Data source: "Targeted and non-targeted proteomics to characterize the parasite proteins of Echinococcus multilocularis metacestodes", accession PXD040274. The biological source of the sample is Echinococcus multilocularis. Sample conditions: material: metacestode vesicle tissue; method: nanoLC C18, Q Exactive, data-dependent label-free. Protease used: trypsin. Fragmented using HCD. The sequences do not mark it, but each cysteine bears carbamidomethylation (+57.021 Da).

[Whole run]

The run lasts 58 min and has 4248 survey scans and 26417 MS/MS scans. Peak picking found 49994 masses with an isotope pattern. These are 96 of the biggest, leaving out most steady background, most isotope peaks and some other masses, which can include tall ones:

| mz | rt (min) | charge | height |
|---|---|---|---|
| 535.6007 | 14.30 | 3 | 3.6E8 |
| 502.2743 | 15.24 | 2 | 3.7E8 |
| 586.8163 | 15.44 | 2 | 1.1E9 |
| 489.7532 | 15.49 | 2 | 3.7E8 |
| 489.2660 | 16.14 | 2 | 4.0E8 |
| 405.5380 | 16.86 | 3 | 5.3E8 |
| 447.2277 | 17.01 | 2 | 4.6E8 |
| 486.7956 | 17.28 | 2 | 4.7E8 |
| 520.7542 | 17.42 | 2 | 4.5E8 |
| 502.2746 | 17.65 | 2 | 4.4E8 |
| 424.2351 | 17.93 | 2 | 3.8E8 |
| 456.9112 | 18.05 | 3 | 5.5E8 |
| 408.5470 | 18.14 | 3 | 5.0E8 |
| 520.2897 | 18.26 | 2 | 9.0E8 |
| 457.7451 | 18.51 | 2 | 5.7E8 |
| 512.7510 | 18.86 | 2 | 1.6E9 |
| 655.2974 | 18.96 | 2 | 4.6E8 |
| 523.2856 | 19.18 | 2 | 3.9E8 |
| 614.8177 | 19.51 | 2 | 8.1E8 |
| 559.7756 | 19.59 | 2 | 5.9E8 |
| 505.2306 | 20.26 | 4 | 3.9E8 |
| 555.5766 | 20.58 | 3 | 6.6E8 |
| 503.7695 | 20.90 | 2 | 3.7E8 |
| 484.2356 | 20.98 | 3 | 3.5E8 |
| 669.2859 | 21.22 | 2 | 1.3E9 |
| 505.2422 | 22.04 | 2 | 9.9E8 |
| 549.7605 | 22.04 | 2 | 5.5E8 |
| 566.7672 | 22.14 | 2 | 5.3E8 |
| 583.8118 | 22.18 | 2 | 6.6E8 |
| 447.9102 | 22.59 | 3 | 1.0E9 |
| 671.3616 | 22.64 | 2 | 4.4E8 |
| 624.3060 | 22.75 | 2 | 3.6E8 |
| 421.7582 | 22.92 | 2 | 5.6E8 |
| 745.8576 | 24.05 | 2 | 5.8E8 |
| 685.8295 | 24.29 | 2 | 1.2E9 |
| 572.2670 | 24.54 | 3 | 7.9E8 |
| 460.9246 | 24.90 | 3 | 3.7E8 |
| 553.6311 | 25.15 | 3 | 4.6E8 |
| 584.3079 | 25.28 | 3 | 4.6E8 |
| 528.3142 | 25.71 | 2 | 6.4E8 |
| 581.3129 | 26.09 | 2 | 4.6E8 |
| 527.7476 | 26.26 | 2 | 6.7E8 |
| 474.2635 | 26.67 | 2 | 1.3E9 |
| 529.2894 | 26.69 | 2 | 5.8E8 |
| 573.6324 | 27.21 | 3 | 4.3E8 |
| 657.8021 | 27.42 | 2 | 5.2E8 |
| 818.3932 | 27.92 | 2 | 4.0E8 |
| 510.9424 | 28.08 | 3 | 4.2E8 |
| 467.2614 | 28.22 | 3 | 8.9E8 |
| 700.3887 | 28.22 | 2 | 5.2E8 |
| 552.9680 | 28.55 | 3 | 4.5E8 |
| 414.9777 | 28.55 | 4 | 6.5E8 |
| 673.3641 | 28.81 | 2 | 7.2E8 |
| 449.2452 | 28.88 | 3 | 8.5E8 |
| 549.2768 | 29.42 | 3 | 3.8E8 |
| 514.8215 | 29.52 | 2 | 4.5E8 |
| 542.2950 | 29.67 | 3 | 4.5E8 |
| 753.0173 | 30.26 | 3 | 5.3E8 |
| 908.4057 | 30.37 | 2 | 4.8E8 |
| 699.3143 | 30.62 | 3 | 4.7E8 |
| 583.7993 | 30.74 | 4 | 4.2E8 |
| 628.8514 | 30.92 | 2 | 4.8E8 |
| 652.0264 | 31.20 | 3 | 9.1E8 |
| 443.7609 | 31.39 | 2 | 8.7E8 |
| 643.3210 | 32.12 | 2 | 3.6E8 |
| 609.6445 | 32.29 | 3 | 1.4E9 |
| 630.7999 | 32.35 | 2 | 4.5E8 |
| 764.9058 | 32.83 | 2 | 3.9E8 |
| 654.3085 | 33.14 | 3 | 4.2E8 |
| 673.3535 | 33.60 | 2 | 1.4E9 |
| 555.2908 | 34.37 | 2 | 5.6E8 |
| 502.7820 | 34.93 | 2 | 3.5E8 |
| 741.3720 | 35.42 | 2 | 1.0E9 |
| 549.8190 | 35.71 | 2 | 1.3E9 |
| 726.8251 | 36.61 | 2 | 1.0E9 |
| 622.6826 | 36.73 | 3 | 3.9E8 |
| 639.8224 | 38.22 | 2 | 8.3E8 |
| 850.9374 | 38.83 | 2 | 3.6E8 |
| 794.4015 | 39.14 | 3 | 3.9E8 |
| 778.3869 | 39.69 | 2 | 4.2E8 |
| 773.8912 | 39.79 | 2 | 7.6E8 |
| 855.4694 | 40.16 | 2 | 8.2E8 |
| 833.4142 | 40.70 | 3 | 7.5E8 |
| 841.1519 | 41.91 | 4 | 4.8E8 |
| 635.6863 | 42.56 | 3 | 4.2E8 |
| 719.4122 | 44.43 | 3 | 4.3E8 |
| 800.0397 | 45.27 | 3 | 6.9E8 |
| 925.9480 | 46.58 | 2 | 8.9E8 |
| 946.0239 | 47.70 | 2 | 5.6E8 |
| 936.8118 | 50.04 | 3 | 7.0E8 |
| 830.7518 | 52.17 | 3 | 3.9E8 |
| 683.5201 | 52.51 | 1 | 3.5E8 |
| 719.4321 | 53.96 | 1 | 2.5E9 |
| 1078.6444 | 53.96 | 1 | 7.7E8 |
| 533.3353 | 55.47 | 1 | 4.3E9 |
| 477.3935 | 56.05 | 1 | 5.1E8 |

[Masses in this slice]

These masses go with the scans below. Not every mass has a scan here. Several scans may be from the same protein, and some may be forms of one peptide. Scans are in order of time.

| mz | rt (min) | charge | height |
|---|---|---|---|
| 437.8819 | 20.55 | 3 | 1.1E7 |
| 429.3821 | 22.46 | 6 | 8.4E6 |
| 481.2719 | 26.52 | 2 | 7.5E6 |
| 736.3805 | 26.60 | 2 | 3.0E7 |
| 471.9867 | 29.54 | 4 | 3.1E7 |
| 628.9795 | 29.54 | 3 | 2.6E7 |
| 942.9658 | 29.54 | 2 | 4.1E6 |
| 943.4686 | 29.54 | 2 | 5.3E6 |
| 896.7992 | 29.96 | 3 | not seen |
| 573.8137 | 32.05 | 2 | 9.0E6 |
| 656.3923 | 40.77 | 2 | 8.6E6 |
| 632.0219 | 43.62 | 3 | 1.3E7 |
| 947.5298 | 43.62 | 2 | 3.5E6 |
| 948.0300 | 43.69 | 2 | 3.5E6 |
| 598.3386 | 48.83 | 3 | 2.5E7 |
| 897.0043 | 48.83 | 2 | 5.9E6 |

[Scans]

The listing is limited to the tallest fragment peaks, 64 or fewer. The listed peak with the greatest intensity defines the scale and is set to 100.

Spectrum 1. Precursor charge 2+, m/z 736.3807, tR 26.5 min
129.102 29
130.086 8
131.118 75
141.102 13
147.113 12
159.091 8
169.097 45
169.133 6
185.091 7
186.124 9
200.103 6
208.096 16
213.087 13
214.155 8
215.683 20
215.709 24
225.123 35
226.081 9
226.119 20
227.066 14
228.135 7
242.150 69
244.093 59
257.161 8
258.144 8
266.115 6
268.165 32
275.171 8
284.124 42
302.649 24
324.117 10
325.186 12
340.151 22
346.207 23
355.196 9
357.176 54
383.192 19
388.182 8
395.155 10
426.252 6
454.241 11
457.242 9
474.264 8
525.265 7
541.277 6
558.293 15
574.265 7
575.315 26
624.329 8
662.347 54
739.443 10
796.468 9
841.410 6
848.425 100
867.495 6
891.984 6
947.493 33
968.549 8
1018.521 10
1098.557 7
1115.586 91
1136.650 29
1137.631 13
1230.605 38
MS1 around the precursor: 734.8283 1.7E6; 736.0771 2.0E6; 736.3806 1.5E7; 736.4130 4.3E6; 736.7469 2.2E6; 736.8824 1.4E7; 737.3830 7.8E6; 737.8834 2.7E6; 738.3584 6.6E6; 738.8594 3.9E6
Interpreted peaks: 147.113 [y1 +K]; 275.171 [y2 +Q]; 346.207 [y3 +A]; 474.264 [y4 +Q]; 575.315 [y5 +T]; 662.347 [y6 +S]; 848.425 [y7 +W]; 947.493 [y8 +V]; 1018.521 [y9 +A]; 1115.586 [y10 +P]; 558.293 [y10^2]; 1230.605 [y11 +D]; 242.150 [b2 +LQ]; 357.176 [b3 +D]; 525.265 [b5 +PA]; 624.329 [b6 +V]; 129.102 [y1-H2O]; 130.086 [y1-NH3]; 257.161 [y2-H2O]; 258.144 [y2-NH3]; 457.242 [y4-NH3]; 1098.557 [y10-NH3]; 225.123 [b2-NH3]; 340.151 [b3-NH3]; 214.155 [a2]; 141.102 [internal-PA-CO]; 169.097 [internal-PA]; 185.091 [internal-DP-CO]; 200.103 [internal-QA]; 213.087 [internal-DP]; 244.093 [internal-QD]; 268.165 [internal-PAV]; 284.124 [internal-DPA]; 383.192 [internal-DPAV]; 388.182 [internal-STQA]; 454.241 [internal-PAVW]; 541.277 [internal-PAVWS]; 159.091 [Imm-W]
Potential peptides:
#1 LQDPAVWSTQAQK, very strong
Probable co-eluting peptide: VPQVTSSVSGKPATAGPAIVPSR/3 at m/z 736.08, with 325.186 [b3]; 739.443 [y7]; 796.468 [y8]; 968.549 [y10]

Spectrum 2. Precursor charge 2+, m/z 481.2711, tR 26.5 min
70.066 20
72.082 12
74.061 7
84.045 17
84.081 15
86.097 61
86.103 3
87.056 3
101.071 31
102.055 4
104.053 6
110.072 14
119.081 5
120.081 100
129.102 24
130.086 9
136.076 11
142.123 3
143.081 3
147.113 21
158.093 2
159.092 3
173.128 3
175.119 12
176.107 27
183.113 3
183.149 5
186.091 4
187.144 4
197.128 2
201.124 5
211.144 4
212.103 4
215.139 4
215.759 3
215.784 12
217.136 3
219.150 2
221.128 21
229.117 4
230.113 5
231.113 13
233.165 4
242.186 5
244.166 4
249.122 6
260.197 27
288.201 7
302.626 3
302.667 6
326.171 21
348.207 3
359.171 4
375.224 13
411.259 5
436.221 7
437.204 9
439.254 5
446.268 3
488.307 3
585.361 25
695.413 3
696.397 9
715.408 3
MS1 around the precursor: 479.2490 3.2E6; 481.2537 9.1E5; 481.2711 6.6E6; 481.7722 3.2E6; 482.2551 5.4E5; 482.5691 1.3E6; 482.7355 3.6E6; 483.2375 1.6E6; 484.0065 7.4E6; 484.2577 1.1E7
Interpreted peaks: 147.113 [y1 +K]; 260.197 [y2 +L]; 375.224 [y3 +D]; 488.307 [y4 +I]; 585.361 [y5 +P]; 249.122 [b2 +FT]; 129.102 [y1-H2O]; 130.086 [y1-NH3]; 242.186 [y2-H2O]; 695.413 [y6-H2O]; 696.397 [y6-NH3]; 348.207 [y6-H2O^2]; 231.113 [b2-H2O]; 359.171 [b3-H2O]; 221.128 [a2]; 183.149 [internal-PI-CO]; 201.124 [internal-ID-CO]; 211.144 [internal-PI]; 212.103 [internal-TQ-H2O]; 229.117 [internal-ID]; 230.113 [internal-TQ]; 326.171 [internal-PID]; 439.254 [internal-PIDL]; 70.066 [Imm-P]; 74.061 [Imm-T]; 84.045 [Imm-Q-NH3]; 84.081 [Imm-K-NH3]; 86.097 [Imm-L/I]; 101.071 [Imm-Q]; 120.081 [Imm-F]
Potential peptides:
#1 FTQPIDLK, very strong

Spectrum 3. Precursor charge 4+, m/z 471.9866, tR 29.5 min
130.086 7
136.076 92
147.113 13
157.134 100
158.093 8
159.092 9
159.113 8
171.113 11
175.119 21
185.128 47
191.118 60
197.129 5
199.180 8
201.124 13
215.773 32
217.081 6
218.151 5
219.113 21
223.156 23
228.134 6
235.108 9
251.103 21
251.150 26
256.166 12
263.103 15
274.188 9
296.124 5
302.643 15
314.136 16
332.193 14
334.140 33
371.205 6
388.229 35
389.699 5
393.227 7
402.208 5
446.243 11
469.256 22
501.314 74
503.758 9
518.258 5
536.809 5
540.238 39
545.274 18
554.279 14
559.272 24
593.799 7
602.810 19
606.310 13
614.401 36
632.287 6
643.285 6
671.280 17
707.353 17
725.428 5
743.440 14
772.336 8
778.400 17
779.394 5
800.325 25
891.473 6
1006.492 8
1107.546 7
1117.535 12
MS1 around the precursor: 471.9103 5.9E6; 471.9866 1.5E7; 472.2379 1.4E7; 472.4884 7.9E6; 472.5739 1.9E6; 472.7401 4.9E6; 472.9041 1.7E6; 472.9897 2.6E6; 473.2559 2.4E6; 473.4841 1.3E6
Interpreted peaks: 147.113 [y1 +K]; 218.151 [y2 +A]; 332.193 [y3 +N]; 469.256 [y4 +H]; 606.310 [y5 +H]; 707.353 [y6 +T]; 778.400 [y7 +A]; 389.699 [y7^2]; 891.473 [y8 +L]; 446.243 [y8^2]; 1006.492 [y9 +D]; 503.758 [y9^2]; 554.279 [y10^2 +T]; 602.810 [y11^2 +P]; 402.208 [y11^3]; 185.128 [b2 +AL]; 256.166 [b3 +A]; 518.258 [b5 +FD]; 1107.546 [b10]; 130.086 [y1-NH3]; 201.124 [y2-NH3]; 545.274 [y10-H2O^2]; 593.799 [y11-H2O^2]; 157.134 [a2]; 191.118 [internal-AF-CO]; 217.081 [internal-TD]; 219.113 [internal-AF]; 235.108 [internal-FD-CO]; 263.103 [internal-FD]; 296.124 [internal-PTD-H2O]; 314.136 [internal-PTD]; 334.140 [internal-AFD]; 136.076 [Imm-Y]
Potential peptides:
#1 ALAFDYPTDLATHHNAK, very strong

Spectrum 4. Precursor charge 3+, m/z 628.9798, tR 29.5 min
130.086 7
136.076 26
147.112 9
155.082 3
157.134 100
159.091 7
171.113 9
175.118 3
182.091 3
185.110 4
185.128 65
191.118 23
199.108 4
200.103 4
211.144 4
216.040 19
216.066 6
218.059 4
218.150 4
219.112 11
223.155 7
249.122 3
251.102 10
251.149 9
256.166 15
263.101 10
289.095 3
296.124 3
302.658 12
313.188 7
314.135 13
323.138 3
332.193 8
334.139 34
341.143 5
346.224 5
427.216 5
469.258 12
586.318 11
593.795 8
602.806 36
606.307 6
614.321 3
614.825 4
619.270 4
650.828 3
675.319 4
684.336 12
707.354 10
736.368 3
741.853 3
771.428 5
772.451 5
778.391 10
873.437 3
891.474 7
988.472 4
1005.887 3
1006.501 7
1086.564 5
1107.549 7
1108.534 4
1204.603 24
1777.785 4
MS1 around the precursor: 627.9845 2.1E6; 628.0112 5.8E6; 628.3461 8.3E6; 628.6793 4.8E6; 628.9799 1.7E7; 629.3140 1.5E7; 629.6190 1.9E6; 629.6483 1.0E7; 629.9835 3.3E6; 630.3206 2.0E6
The same neutral mass as scan 3, in a different charge state and at about the same time. The peaks in common include that scan's y2, y3, y4, y5, y6, y8, y9 and y11^2.
Interpreted peaks: 147.112 [y1 +K]; 218.150 [y2 +A]; 332.193 [y3 +N]; 469.258 [y4 +H]; 606.307 [y5 +H]; 707.354 [y6 +T]; 891.474 [y8 +LA]; 1006.501 [y9 +D]; 1204.603 [y11 +PT]; 602.806 [y11^2]; 684.336 [y12^2 +Y]; 741.853 [y13^2 +D]; 185.128 [b2 +AL]; 256.166 [b3 +A]; 778.391 [b7]; 1107.549 [b10 +TDL]; 130.086 [y1-NH3]; 593.795 [y11-H2O^2]; 157.134 [a2]; 171.113 [internal-PT-CO]; 191.118 [internal-AF-CO]; 199.108 [internal-PT]; 219.112 [internal-AF]; 263.101 [internal-FD]; 296.124 [internal-PTD-H2O]; 314.135 [internal-PTD]; 334.139 [internal-AFD]; 427.216 [internal-PTDL]; 136.076 [Imm-Y]
Potential peptides:
#1 ALAFDYPTDLATHHNAK, very strong

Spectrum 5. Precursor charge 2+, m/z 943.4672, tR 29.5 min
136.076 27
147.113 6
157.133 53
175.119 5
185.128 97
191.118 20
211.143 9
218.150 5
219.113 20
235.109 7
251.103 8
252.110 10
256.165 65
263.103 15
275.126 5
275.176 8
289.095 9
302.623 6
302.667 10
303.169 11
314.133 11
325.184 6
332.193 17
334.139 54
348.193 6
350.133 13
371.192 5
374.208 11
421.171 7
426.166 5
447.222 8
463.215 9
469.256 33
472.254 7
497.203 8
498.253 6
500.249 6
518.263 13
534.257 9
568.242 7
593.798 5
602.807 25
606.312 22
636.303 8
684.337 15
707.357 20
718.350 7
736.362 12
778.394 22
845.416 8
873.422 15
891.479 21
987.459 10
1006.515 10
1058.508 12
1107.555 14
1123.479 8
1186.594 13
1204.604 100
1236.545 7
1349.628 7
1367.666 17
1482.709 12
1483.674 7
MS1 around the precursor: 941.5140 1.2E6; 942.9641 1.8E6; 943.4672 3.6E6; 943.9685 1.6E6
Interpreted peaks: 147.113 [y1 +K]; 218.150 [y2 +A]; 332.193 [y3 +N]; 469.256 [y4 +H]; 606.312 [y5 +H]; 707.357 [y6 +T]; 778.394 [y7 +A]; 891.479 [y8 +L]; 1006.515 [y9 +D]; 1204.604 [y11 +PT]; 602.807 [y11^2]; 1367.666 [y12 +Y]; 684.337 [y12^2]; 1482.709 [y13 +D]; 185.128 [b2 +AL]; 256.165 [b3 +A]; 518.263 [b5 +FD]; 1186.594 [y11-H2O]; 593.798 [y11-H2O^2]; 500.249 [b5-H2O]; 157.133 [a2]; 191.118 [internal-AF-CO]; 219.113 [internal-AF]; 235.109 [internal-FD-CO]; 252.110 [internal-HN]; 263.103 [internal-FD]; 275.126 [internal-HH]; 314.133 [internal-PTD]; 334.139 [internal-AFD]; 426.166 [internal-FDY]; 447.222 [internal-LAFD]; 497.203 [internal-AFDY]; 498.253 [internal-PTDLA]; 136.076 [Imm-Y]
Potential peptides:
#1 ALAFDYPTDLATHHNAK selected as M+1, very strong

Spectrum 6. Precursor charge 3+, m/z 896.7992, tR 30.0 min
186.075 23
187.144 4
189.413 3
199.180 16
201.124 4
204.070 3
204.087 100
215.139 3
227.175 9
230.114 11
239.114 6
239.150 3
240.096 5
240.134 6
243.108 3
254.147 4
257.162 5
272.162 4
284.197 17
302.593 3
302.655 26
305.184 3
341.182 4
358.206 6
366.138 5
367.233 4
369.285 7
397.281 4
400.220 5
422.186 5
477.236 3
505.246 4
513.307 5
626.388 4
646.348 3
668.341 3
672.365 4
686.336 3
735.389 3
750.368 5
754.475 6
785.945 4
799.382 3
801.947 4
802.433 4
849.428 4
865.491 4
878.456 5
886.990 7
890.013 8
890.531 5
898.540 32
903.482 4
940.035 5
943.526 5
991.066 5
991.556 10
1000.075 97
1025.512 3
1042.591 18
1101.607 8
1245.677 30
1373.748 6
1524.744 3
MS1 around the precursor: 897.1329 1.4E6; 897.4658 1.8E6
Interpreted peaks: 305.184 [y3 +GTK]; 646.348 [y6 +NLN]; 1042.591 [y10]; 227.175 [b2 +II]; 284.197 [b3 +G]; 397.281 [b4 +I]; 626.388 [b6 +TQ]; 754.475 [b7 +K]; 199.180 [a2]; 369.285 [a4]; 186.075 [HexNAc-H2O oxonium]; 204.087 [HexNAc oxonium]; 366.138 [HexHexNAc oxonium]; 898.540 [Y0^2]; 1000.075 [Y1^2]; 1101.607 [Y2^2]; 187.144 [internal-IT-CO]; 201.124 [internal-SI]; 215.139 [internal-IT]; 230.114 [internal-TQ]; 257.162 [internal-QK]; 272.162 [internal-GIT]; 358.206 [internal-TQK]; 400.220 [internal-GITQ]
Potential peptides:
#1 IIGITQKPSIVNLN[Glycan:HexNAc2Hex3]GTK, strong

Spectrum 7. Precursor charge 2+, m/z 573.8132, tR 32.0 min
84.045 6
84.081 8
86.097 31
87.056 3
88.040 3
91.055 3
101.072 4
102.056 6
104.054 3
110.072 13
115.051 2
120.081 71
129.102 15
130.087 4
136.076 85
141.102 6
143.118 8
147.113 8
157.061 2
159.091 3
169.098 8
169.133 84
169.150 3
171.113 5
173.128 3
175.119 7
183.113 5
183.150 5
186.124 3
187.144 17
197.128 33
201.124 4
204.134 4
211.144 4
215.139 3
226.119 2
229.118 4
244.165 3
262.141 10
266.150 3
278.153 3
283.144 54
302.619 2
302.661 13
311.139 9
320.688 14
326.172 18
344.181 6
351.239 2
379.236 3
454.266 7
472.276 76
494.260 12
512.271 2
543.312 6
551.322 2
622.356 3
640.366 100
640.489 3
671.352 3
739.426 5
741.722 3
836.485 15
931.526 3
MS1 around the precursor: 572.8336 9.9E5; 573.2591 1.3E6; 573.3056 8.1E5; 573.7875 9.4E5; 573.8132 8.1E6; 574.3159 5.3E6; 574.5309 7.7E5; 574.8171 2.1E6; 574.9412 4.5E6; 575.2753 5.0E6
Interpreted peaks: 147.113 [y1 +K]; 262.141 [y2 +D]; 472.276 [y4 +PL]; 543.312 [y5 +A]; 640.366 [y6 +P]; 320.688 [y6^2]; 739.426 [y7 +V]; 836.485 [y8 +P]; 311.139 [b2 +FY]; 129.102 [y1-H2O]; 130.087 [y1-NH3]; 454.266 [y4-H2O]; 622.356 [y6-H2O]; 283.144 [a2]; 141.102 [internal-PA-CO]; 169.098 [internal-PA]; 169.133 [internal-PV-CO]; 183.150 [internal-PL-CO]; 197.128 [internal-PV]; 201.124 [internal-LD-CO]; 211.144 [internal-PL]; 229.118 [internal-LD]; 266.150 [internal-PAP]; 326.172 [internal-PLD]; 379.236 [internal-PAPL]; 494.260 [internal-PAPLD]; 84.081 [Imm-K-NH3]; 86.097 [Imm-L/I]; 88.040 [Imm-D]; 120.081 [Imm-F]; 136.076 [Imm-Y]
Potential peptides:
#1 FYPVPAPLDK, very strong

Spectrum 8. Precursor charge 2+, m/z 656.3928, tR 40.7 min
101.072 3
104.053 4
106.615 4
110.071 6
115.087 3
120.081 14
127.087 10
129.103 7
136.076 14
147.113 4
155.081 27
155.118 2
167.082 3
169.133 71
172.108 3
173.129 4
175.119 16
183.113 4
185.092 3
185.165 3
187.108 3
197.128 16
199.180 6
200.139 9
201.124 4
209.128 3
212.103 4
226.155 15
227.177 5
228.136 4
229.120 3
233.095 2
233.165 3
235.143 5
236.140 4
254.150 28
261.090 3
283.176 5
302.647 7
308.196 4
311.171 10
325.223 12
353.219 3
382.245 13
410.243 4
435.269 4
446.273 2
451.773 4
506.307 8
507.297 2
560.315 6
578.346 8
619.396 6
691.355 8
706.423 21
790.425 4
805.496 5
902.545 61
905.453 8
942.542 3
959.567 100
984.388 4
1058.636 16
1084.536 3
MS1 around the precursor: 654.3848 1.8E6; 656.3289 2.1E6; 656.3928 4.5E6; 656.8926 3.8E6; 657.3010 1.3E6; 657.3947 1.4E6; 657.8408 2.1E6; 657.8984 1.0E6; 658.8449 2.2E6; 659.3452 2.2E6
Interpreted peaks: 175.119 [y1 +R]; 435.269 [y3 +FI]; 506.307 [y4 +A]; 619.396 [y5 +L]; 706.423 [y6 +S]; 805.496 [y7 +V]; 902.545 [y8 +P]; 451.773 [y8^2]; 959.567 [y9 +G]; 1058.636 [y10 +V]; 578.346 [y11^2 +P]; 254.150 [b3 +VGP]; 353.219 [b4 +V]; 410.243 [b5 +G]; 507.297 [b6 +P]; 942.542 [y9-NH3]; 236.140 [b3-H2O]; 129.103 [a2]; 226.155 [a3]; 325.223 [a4]; 382.245 [a5]; 127.087 [internal-GP-CO]; 155.081 [internal-GP]; 169.133 [internal-PV-CO]; 173.129 [internal-SL-CO]; 183.113 [internal-SL-H2O]; 187.108 [internal-VS]; 197.128 [internal-PV]; 201.124 [internal-SL]; 311.171 [internal-GPVG]; 120.081 [Imm-F]
Potential peptides:
#1 VGPVGPVSLAFIR, very strong
Probable co-eluting peptide: EMIQTGISSIDVMNSIAR/3 at m/z 655.67, with 261.090 [b2]; 446.273 [y4]; 560.315 [y5]; 691.355 [y6]; 790.425 [y7]; 905.453 [y8]

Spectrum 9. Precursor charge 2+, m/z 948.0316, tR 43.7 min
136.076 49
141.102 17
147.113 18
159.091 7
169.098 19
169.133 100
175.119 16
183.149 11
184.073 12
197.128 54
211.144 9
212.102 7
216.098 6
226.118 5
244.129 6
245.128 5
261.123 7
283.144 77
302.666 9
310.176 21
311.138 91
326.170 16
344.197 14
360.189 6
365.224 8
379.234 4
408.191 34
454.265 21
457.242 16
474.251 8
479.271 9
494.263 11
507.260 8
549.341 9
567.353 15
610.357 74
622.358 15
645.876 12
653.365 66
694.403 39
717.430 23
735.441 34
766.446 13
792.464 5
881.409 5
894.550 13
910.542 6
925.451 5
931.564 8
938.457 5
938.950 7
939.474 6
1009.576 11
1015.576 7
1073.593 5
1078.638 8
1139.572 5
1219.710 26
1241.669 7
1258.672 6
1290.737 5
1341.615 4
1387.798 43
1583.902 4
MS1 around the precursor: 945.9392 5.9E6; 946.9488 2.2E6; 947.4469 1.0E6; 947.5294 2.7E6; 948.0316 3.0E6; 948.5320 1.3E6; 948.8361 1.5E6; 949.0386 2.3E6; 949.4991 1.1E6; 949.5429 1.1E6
Interpreted peaks: 147.113 [y1 +K]; 310.176 [y2 +Y]; 457.242 [y3 +F]; 653.365 [y5 +PV]; 766.446 [y6 +I]; 894.550 [y7 +K]; 1009.576 [y8 +D]; 1219.710 [y10 +PL]; 610.357 [y10^2]; 1290.737 [y11 +A]; 645.876 [y11^2]; 1387.798 [y12 +P]; 694.403 [y12^2]; 792.464 [y14^2 +PV]; 311.138 [b2 +FY]; 408.191 [b3 +P]; 507.260 [b4 +V]; 283.144 [a2]; 141.102 [internal-PA-CO]; 169.098 [internal-PA]; 169.133 [internal-PV-CO]; 183.149 [internal-PL-CO]; 197.128 [internal-PV]; 211.144 [internal-PL]; 244.129 [internal-DK]; 261.123 [internal-YP]; 326.170 [internal-PLD]; 344.197 [internal-PVF]; 360.189 [internal-YPV]; 379.234 [internal-PAPL]; 454.265 [internal-PLDK]; 494.263 [internal-PAPLD]; 567.353 [internal-PLDKI]; 622.358 [internal-PAPLDK]; 136.076 [Imm-Y]
Potential peptides:
#1 FYPVPAPLDKIPVFYK selected as M+1, very strong

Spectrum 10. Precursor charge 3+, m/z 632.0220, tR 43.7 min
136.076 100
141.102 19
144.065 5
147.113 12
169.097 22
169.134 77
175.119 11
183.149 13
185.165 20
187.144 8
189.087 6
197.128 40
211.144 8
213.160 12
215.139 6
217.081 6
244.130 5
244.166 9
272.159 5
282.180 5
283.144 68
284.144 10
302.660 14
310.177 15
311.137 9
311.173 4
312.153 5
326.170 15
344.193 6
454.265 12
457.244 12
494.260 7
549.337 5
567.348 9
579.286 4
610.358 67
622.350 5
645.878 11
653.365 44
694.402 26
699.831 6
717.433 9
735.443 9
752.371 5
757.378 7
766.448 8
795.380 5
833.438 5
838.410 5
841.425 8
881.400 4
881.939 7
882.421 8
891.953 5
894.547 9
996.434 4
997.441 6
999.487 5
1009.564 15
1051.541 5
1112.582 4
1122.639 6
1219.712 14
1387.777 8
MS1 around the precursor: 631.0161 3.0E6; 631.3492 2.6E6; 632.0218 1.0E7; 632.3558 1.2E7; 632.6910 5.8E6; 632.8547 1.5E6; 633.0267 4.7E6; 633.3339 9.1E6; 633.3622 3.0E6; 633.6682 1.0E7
Compared with scan 7, this peptide measures about 747.43 Da heavier. Recurring here: scan 7's b2 and y1. Moved by the same mass, divided by the ion's charge: that scan's y2 to 1009.564 (y8 here), y4 to 1219.712 (y10 here), y6 to 1387.777 (y12 here), y6^2 to 694.402 (y12^2 here).
Interpreted peaks: 147.113 [y1 +K]; 310.177 [y2 +Y]; 457.244 [y3 +F]; 653.365 [y5 +PV]; 766.448 [y6 +I]; 894.547 [y7 +K]; 1009.564 [y8 +D]; 1122.639 [y9 +L]; 1219.712 [y10 +P]; 610.358 [y10^2]; 645.878 [y11^2 +A]; 1387.777 [y12 +P]; 694.402 [y12^2]; 311.137 [b2 +FY]; 283.144 [a2]; 141.102 [internal-PA-CO]; 169.097 [internal-PA]; 169.134 [internal-PV-CO]; 183.149 [internal-PL-CO]; 197.128 [internal-PV]; 211.144 [internal-PL]; 244.130 [internal-DK]; 282.180 [internal-APL]; 326.170 [internal-PLD]; 454.265 [internal-PLDK]; 494.260 [internal-PAPLD]; 567.348 [internal-PLDKI]; 136.076 [Imm-Y]
Potential peptides:
#1 FYPVPAPLDKIPVFYK, very strong

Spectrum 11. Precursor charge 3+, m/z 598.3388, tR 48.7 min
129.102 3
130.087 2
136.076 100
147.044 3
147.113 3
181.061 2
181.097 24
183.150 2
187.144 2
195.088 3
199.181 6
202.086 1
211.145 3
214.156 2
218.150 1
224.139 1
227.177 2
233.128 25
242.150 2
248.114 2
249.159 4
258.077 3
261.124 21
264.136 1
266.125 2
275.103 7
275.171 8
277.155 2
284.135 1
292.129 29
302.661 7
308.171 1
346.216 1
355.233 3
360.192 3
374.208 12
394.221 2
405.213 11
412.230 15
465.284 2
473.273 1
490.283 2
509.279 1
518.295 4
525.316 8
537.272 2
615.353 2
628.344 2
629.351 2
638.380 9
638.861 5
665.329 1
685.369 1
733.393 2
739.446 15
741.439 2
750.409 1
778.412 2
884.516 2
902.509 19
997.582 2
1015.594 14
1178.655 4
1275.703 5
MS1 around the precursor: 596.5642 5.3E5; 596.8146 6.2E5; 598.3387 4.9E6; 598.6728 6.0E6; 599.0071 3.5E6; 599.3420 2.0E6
Interpreted peaks: 147.113 [y1 +K]; 218.150 [y2 +A]; 275.171 [y3 +G]; 412.230 [y4 +H]; 525.316 [y5 +L]; 739.446 [y7 +TL]; 902.509 [y8 +Y]; 1015.594 [y9 +L]; 1178.655 [y10 +Y]; 1275.703 [y11 +P]; 292.129 [b2 +YQ]; 405.213 [b3 +L]; 518.295 [b4 +L]; 615.353 [b5 +P]; 778.412 [b6 +Y]; 129.102 [y1-H2O]; 130.087 [y1-NH3]; 394.221 [y4-H2O]; 997.582 [y9-H2O]; 629.351 [y11-H2O^2]; 275.103 [b2-NH3]; 264.136 [a2]; 183.150 [internal-LP-CO]; 195.088 [internal-HG]; 199.181 [internal-LL-CO]; 211.145 [internal-LP]; 214.156 [internal-QL-CO]; 227.177 [internal-LL]; 233.128 [internal-PY-CO]; 242.150 [internal-QL]; 249.159 [internal-YL-CO]; 261.124 [internal-PY]; 266.125 [internal-HGA]; 277.155 [internal-YL]; 308.171 [internal-LHG]; 355.233 [internal-QLL]; 374.208 [internal-LPY]; 465.284 [internal-TLLH]; 537.272 [internal-PYLY]; 136.076 [Imm-Y]
Potential peptides:
#1 YQLLPYLYTLLHGAK, very strong

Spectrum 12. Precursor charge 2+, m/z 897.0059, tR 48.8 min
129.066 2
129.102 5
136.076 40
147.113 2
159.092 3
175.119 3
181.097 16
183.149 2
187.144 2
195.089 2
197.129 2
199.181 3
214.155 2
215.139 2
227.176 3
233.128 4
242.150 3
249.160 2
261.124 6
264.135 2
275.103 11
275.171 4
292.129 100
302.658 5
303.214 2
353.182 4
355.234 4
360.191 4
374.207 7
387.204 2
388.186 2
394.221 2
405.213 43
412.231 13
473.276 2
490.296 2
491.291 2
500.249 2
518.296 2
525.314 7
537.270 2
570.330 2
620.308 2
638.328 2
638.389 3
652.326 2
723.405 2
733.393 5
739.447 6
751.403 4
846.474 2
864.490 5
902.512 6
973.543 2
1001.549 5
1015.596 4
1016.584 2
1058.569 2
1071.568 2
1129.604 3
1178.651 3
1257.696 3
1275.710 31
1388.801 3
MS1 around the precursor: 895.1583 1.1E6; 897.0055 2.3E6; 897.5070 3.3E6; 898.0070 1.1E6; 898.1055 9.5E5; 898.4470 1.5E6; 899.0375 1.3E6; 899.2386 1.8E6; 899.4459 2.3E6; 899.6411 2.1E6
Same neutral mass as scan 11, in a different charge state and at about the same time. The peaks in common include scan 11's y3, y4, y5, y7, y8, y9, y10 and y11.
Interpreted peaks: 147.113 [y1 +K]; 275.171 [y3 +GA]; 412.231 [y4 +H]; 525.314 [y5 +L]; 739.447 [y7 +TL]; 902.512 [y8 +Y]; 1015.596 [y9 +L]; 1178.651 [y10 +Y]; 1275.710 [y11 +P]; 1388.801 [y12 +L]; 292.129 [b2 +YQ]; 405.213 [b3 +L]; 518.296 [b4 +L]; 129.102 [y1-H2O]; 394.221 [y4-H2O]; 1257.696 [y11-H2O]; 275.103 [b2-NH3]; 387.204 [b3-H2O]; 388.186 [b3-NH3]; 751.403 [b12-NH3^2]; 264.135 [a2]; 129.066 [internal-GA]; 187.144 [internal-TL-CO]; 195.089 [internal-HG]; 197.129 [internal-TL-H2O]; 199.181 [internal-LL-CO]; 214.155 [internal-QL-CO]; 215.139 [internal-TL]; 227.176 [internal-LL]; 233.128 [internal-PY-CO]; 242.150 [internal-QL]; 261.124 [internal-PY]; 355.234 [internal-QLL]; 374.207 [internal-LPY]; 537.270 [internal-PYLY]; 136.076 [Imm-Y]
Potential peptides:
#1 YQLLPYLYTLLHGAK, very strong

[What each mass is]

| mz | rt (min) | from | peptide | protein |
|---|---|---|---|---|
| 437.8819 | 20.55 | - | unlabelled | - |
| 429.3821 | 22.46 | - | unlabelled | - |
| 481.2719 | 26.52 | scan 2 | FTQPIDLK | Lysosomal alpha glucosidase (A0A077RD32) |
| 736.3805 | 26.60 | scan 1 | LQDPAVWSTQAQK | Lysosomal alpha glucosidase (A0A077RD32) |
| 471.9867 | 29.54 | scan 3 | ALAFDYPTDLATHHNAK | Lysosomal alpha glucosidase (A0A077RD32) |
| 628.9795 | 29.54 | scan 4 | ALAFDYPTDLATHHNAK | Lysosomal alpha glucosidase (A0A077RD32) |
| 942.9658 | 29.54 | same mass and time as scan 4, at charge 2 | ALAFDYPTDLATHHNAK | Lysosomal alpha glucosidase (A0A077RD32) |
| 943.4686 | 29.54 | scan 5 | ALAFDYPTDLATHHNAK selected as M+1 | Lysosomal alpha glucosidase (A0A077RD32) |
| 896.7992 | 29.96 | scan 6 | IIGITQKPSIVNLN[Glycan:HexNAc2Hex3]GTK | Lysosomal alpha glucosidase (A0A077RD32) |
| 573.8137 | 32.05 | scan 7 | FYPVPAPLDK | Lysosomal alpha glucosidase (A0A077RD32) |
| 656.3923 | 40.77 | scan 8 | VGPVGPVSLAFIR | Lysosomal alpha glucosidase (A0A077RD32) |
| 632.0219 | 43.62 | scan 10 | FYPVPAPLDKIPVFYK | Lysosomal alpha glucosidase (A0A077RD32) |
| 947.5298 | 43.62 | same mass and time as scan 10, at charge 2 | FYPVPAPLDKIPVFYK | Lysosomal alpha glucosidase (A0A077RD32) |
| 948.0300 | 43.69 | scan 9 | FYPVPAPLDKIPVFYK selected as M+1 | Lysosomal alpha glucosidase (A0A077RD32) |
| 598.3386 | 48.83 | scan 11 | YQLLPYLYTLLHGAK | Lysosomal alpha glucosidase (A0A077RD32) |
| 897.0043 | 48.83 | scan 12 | YQLLPYLYTLLHGAK | Lysosomal alpha glucosidase (A0A077RD32) |

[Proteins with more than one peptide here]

- Scans 1, 2, 3, 4, 5, 6, 7, 8, 9, 10, 11 and 12: 8 peptides of Lysosomal alpha glucosidase (EmuJ_000141000, A0A077RD32). These scans cover residues 646-658, 668-682, 691-707, 752-767, 841-870 and 887-894 of its 903 residues.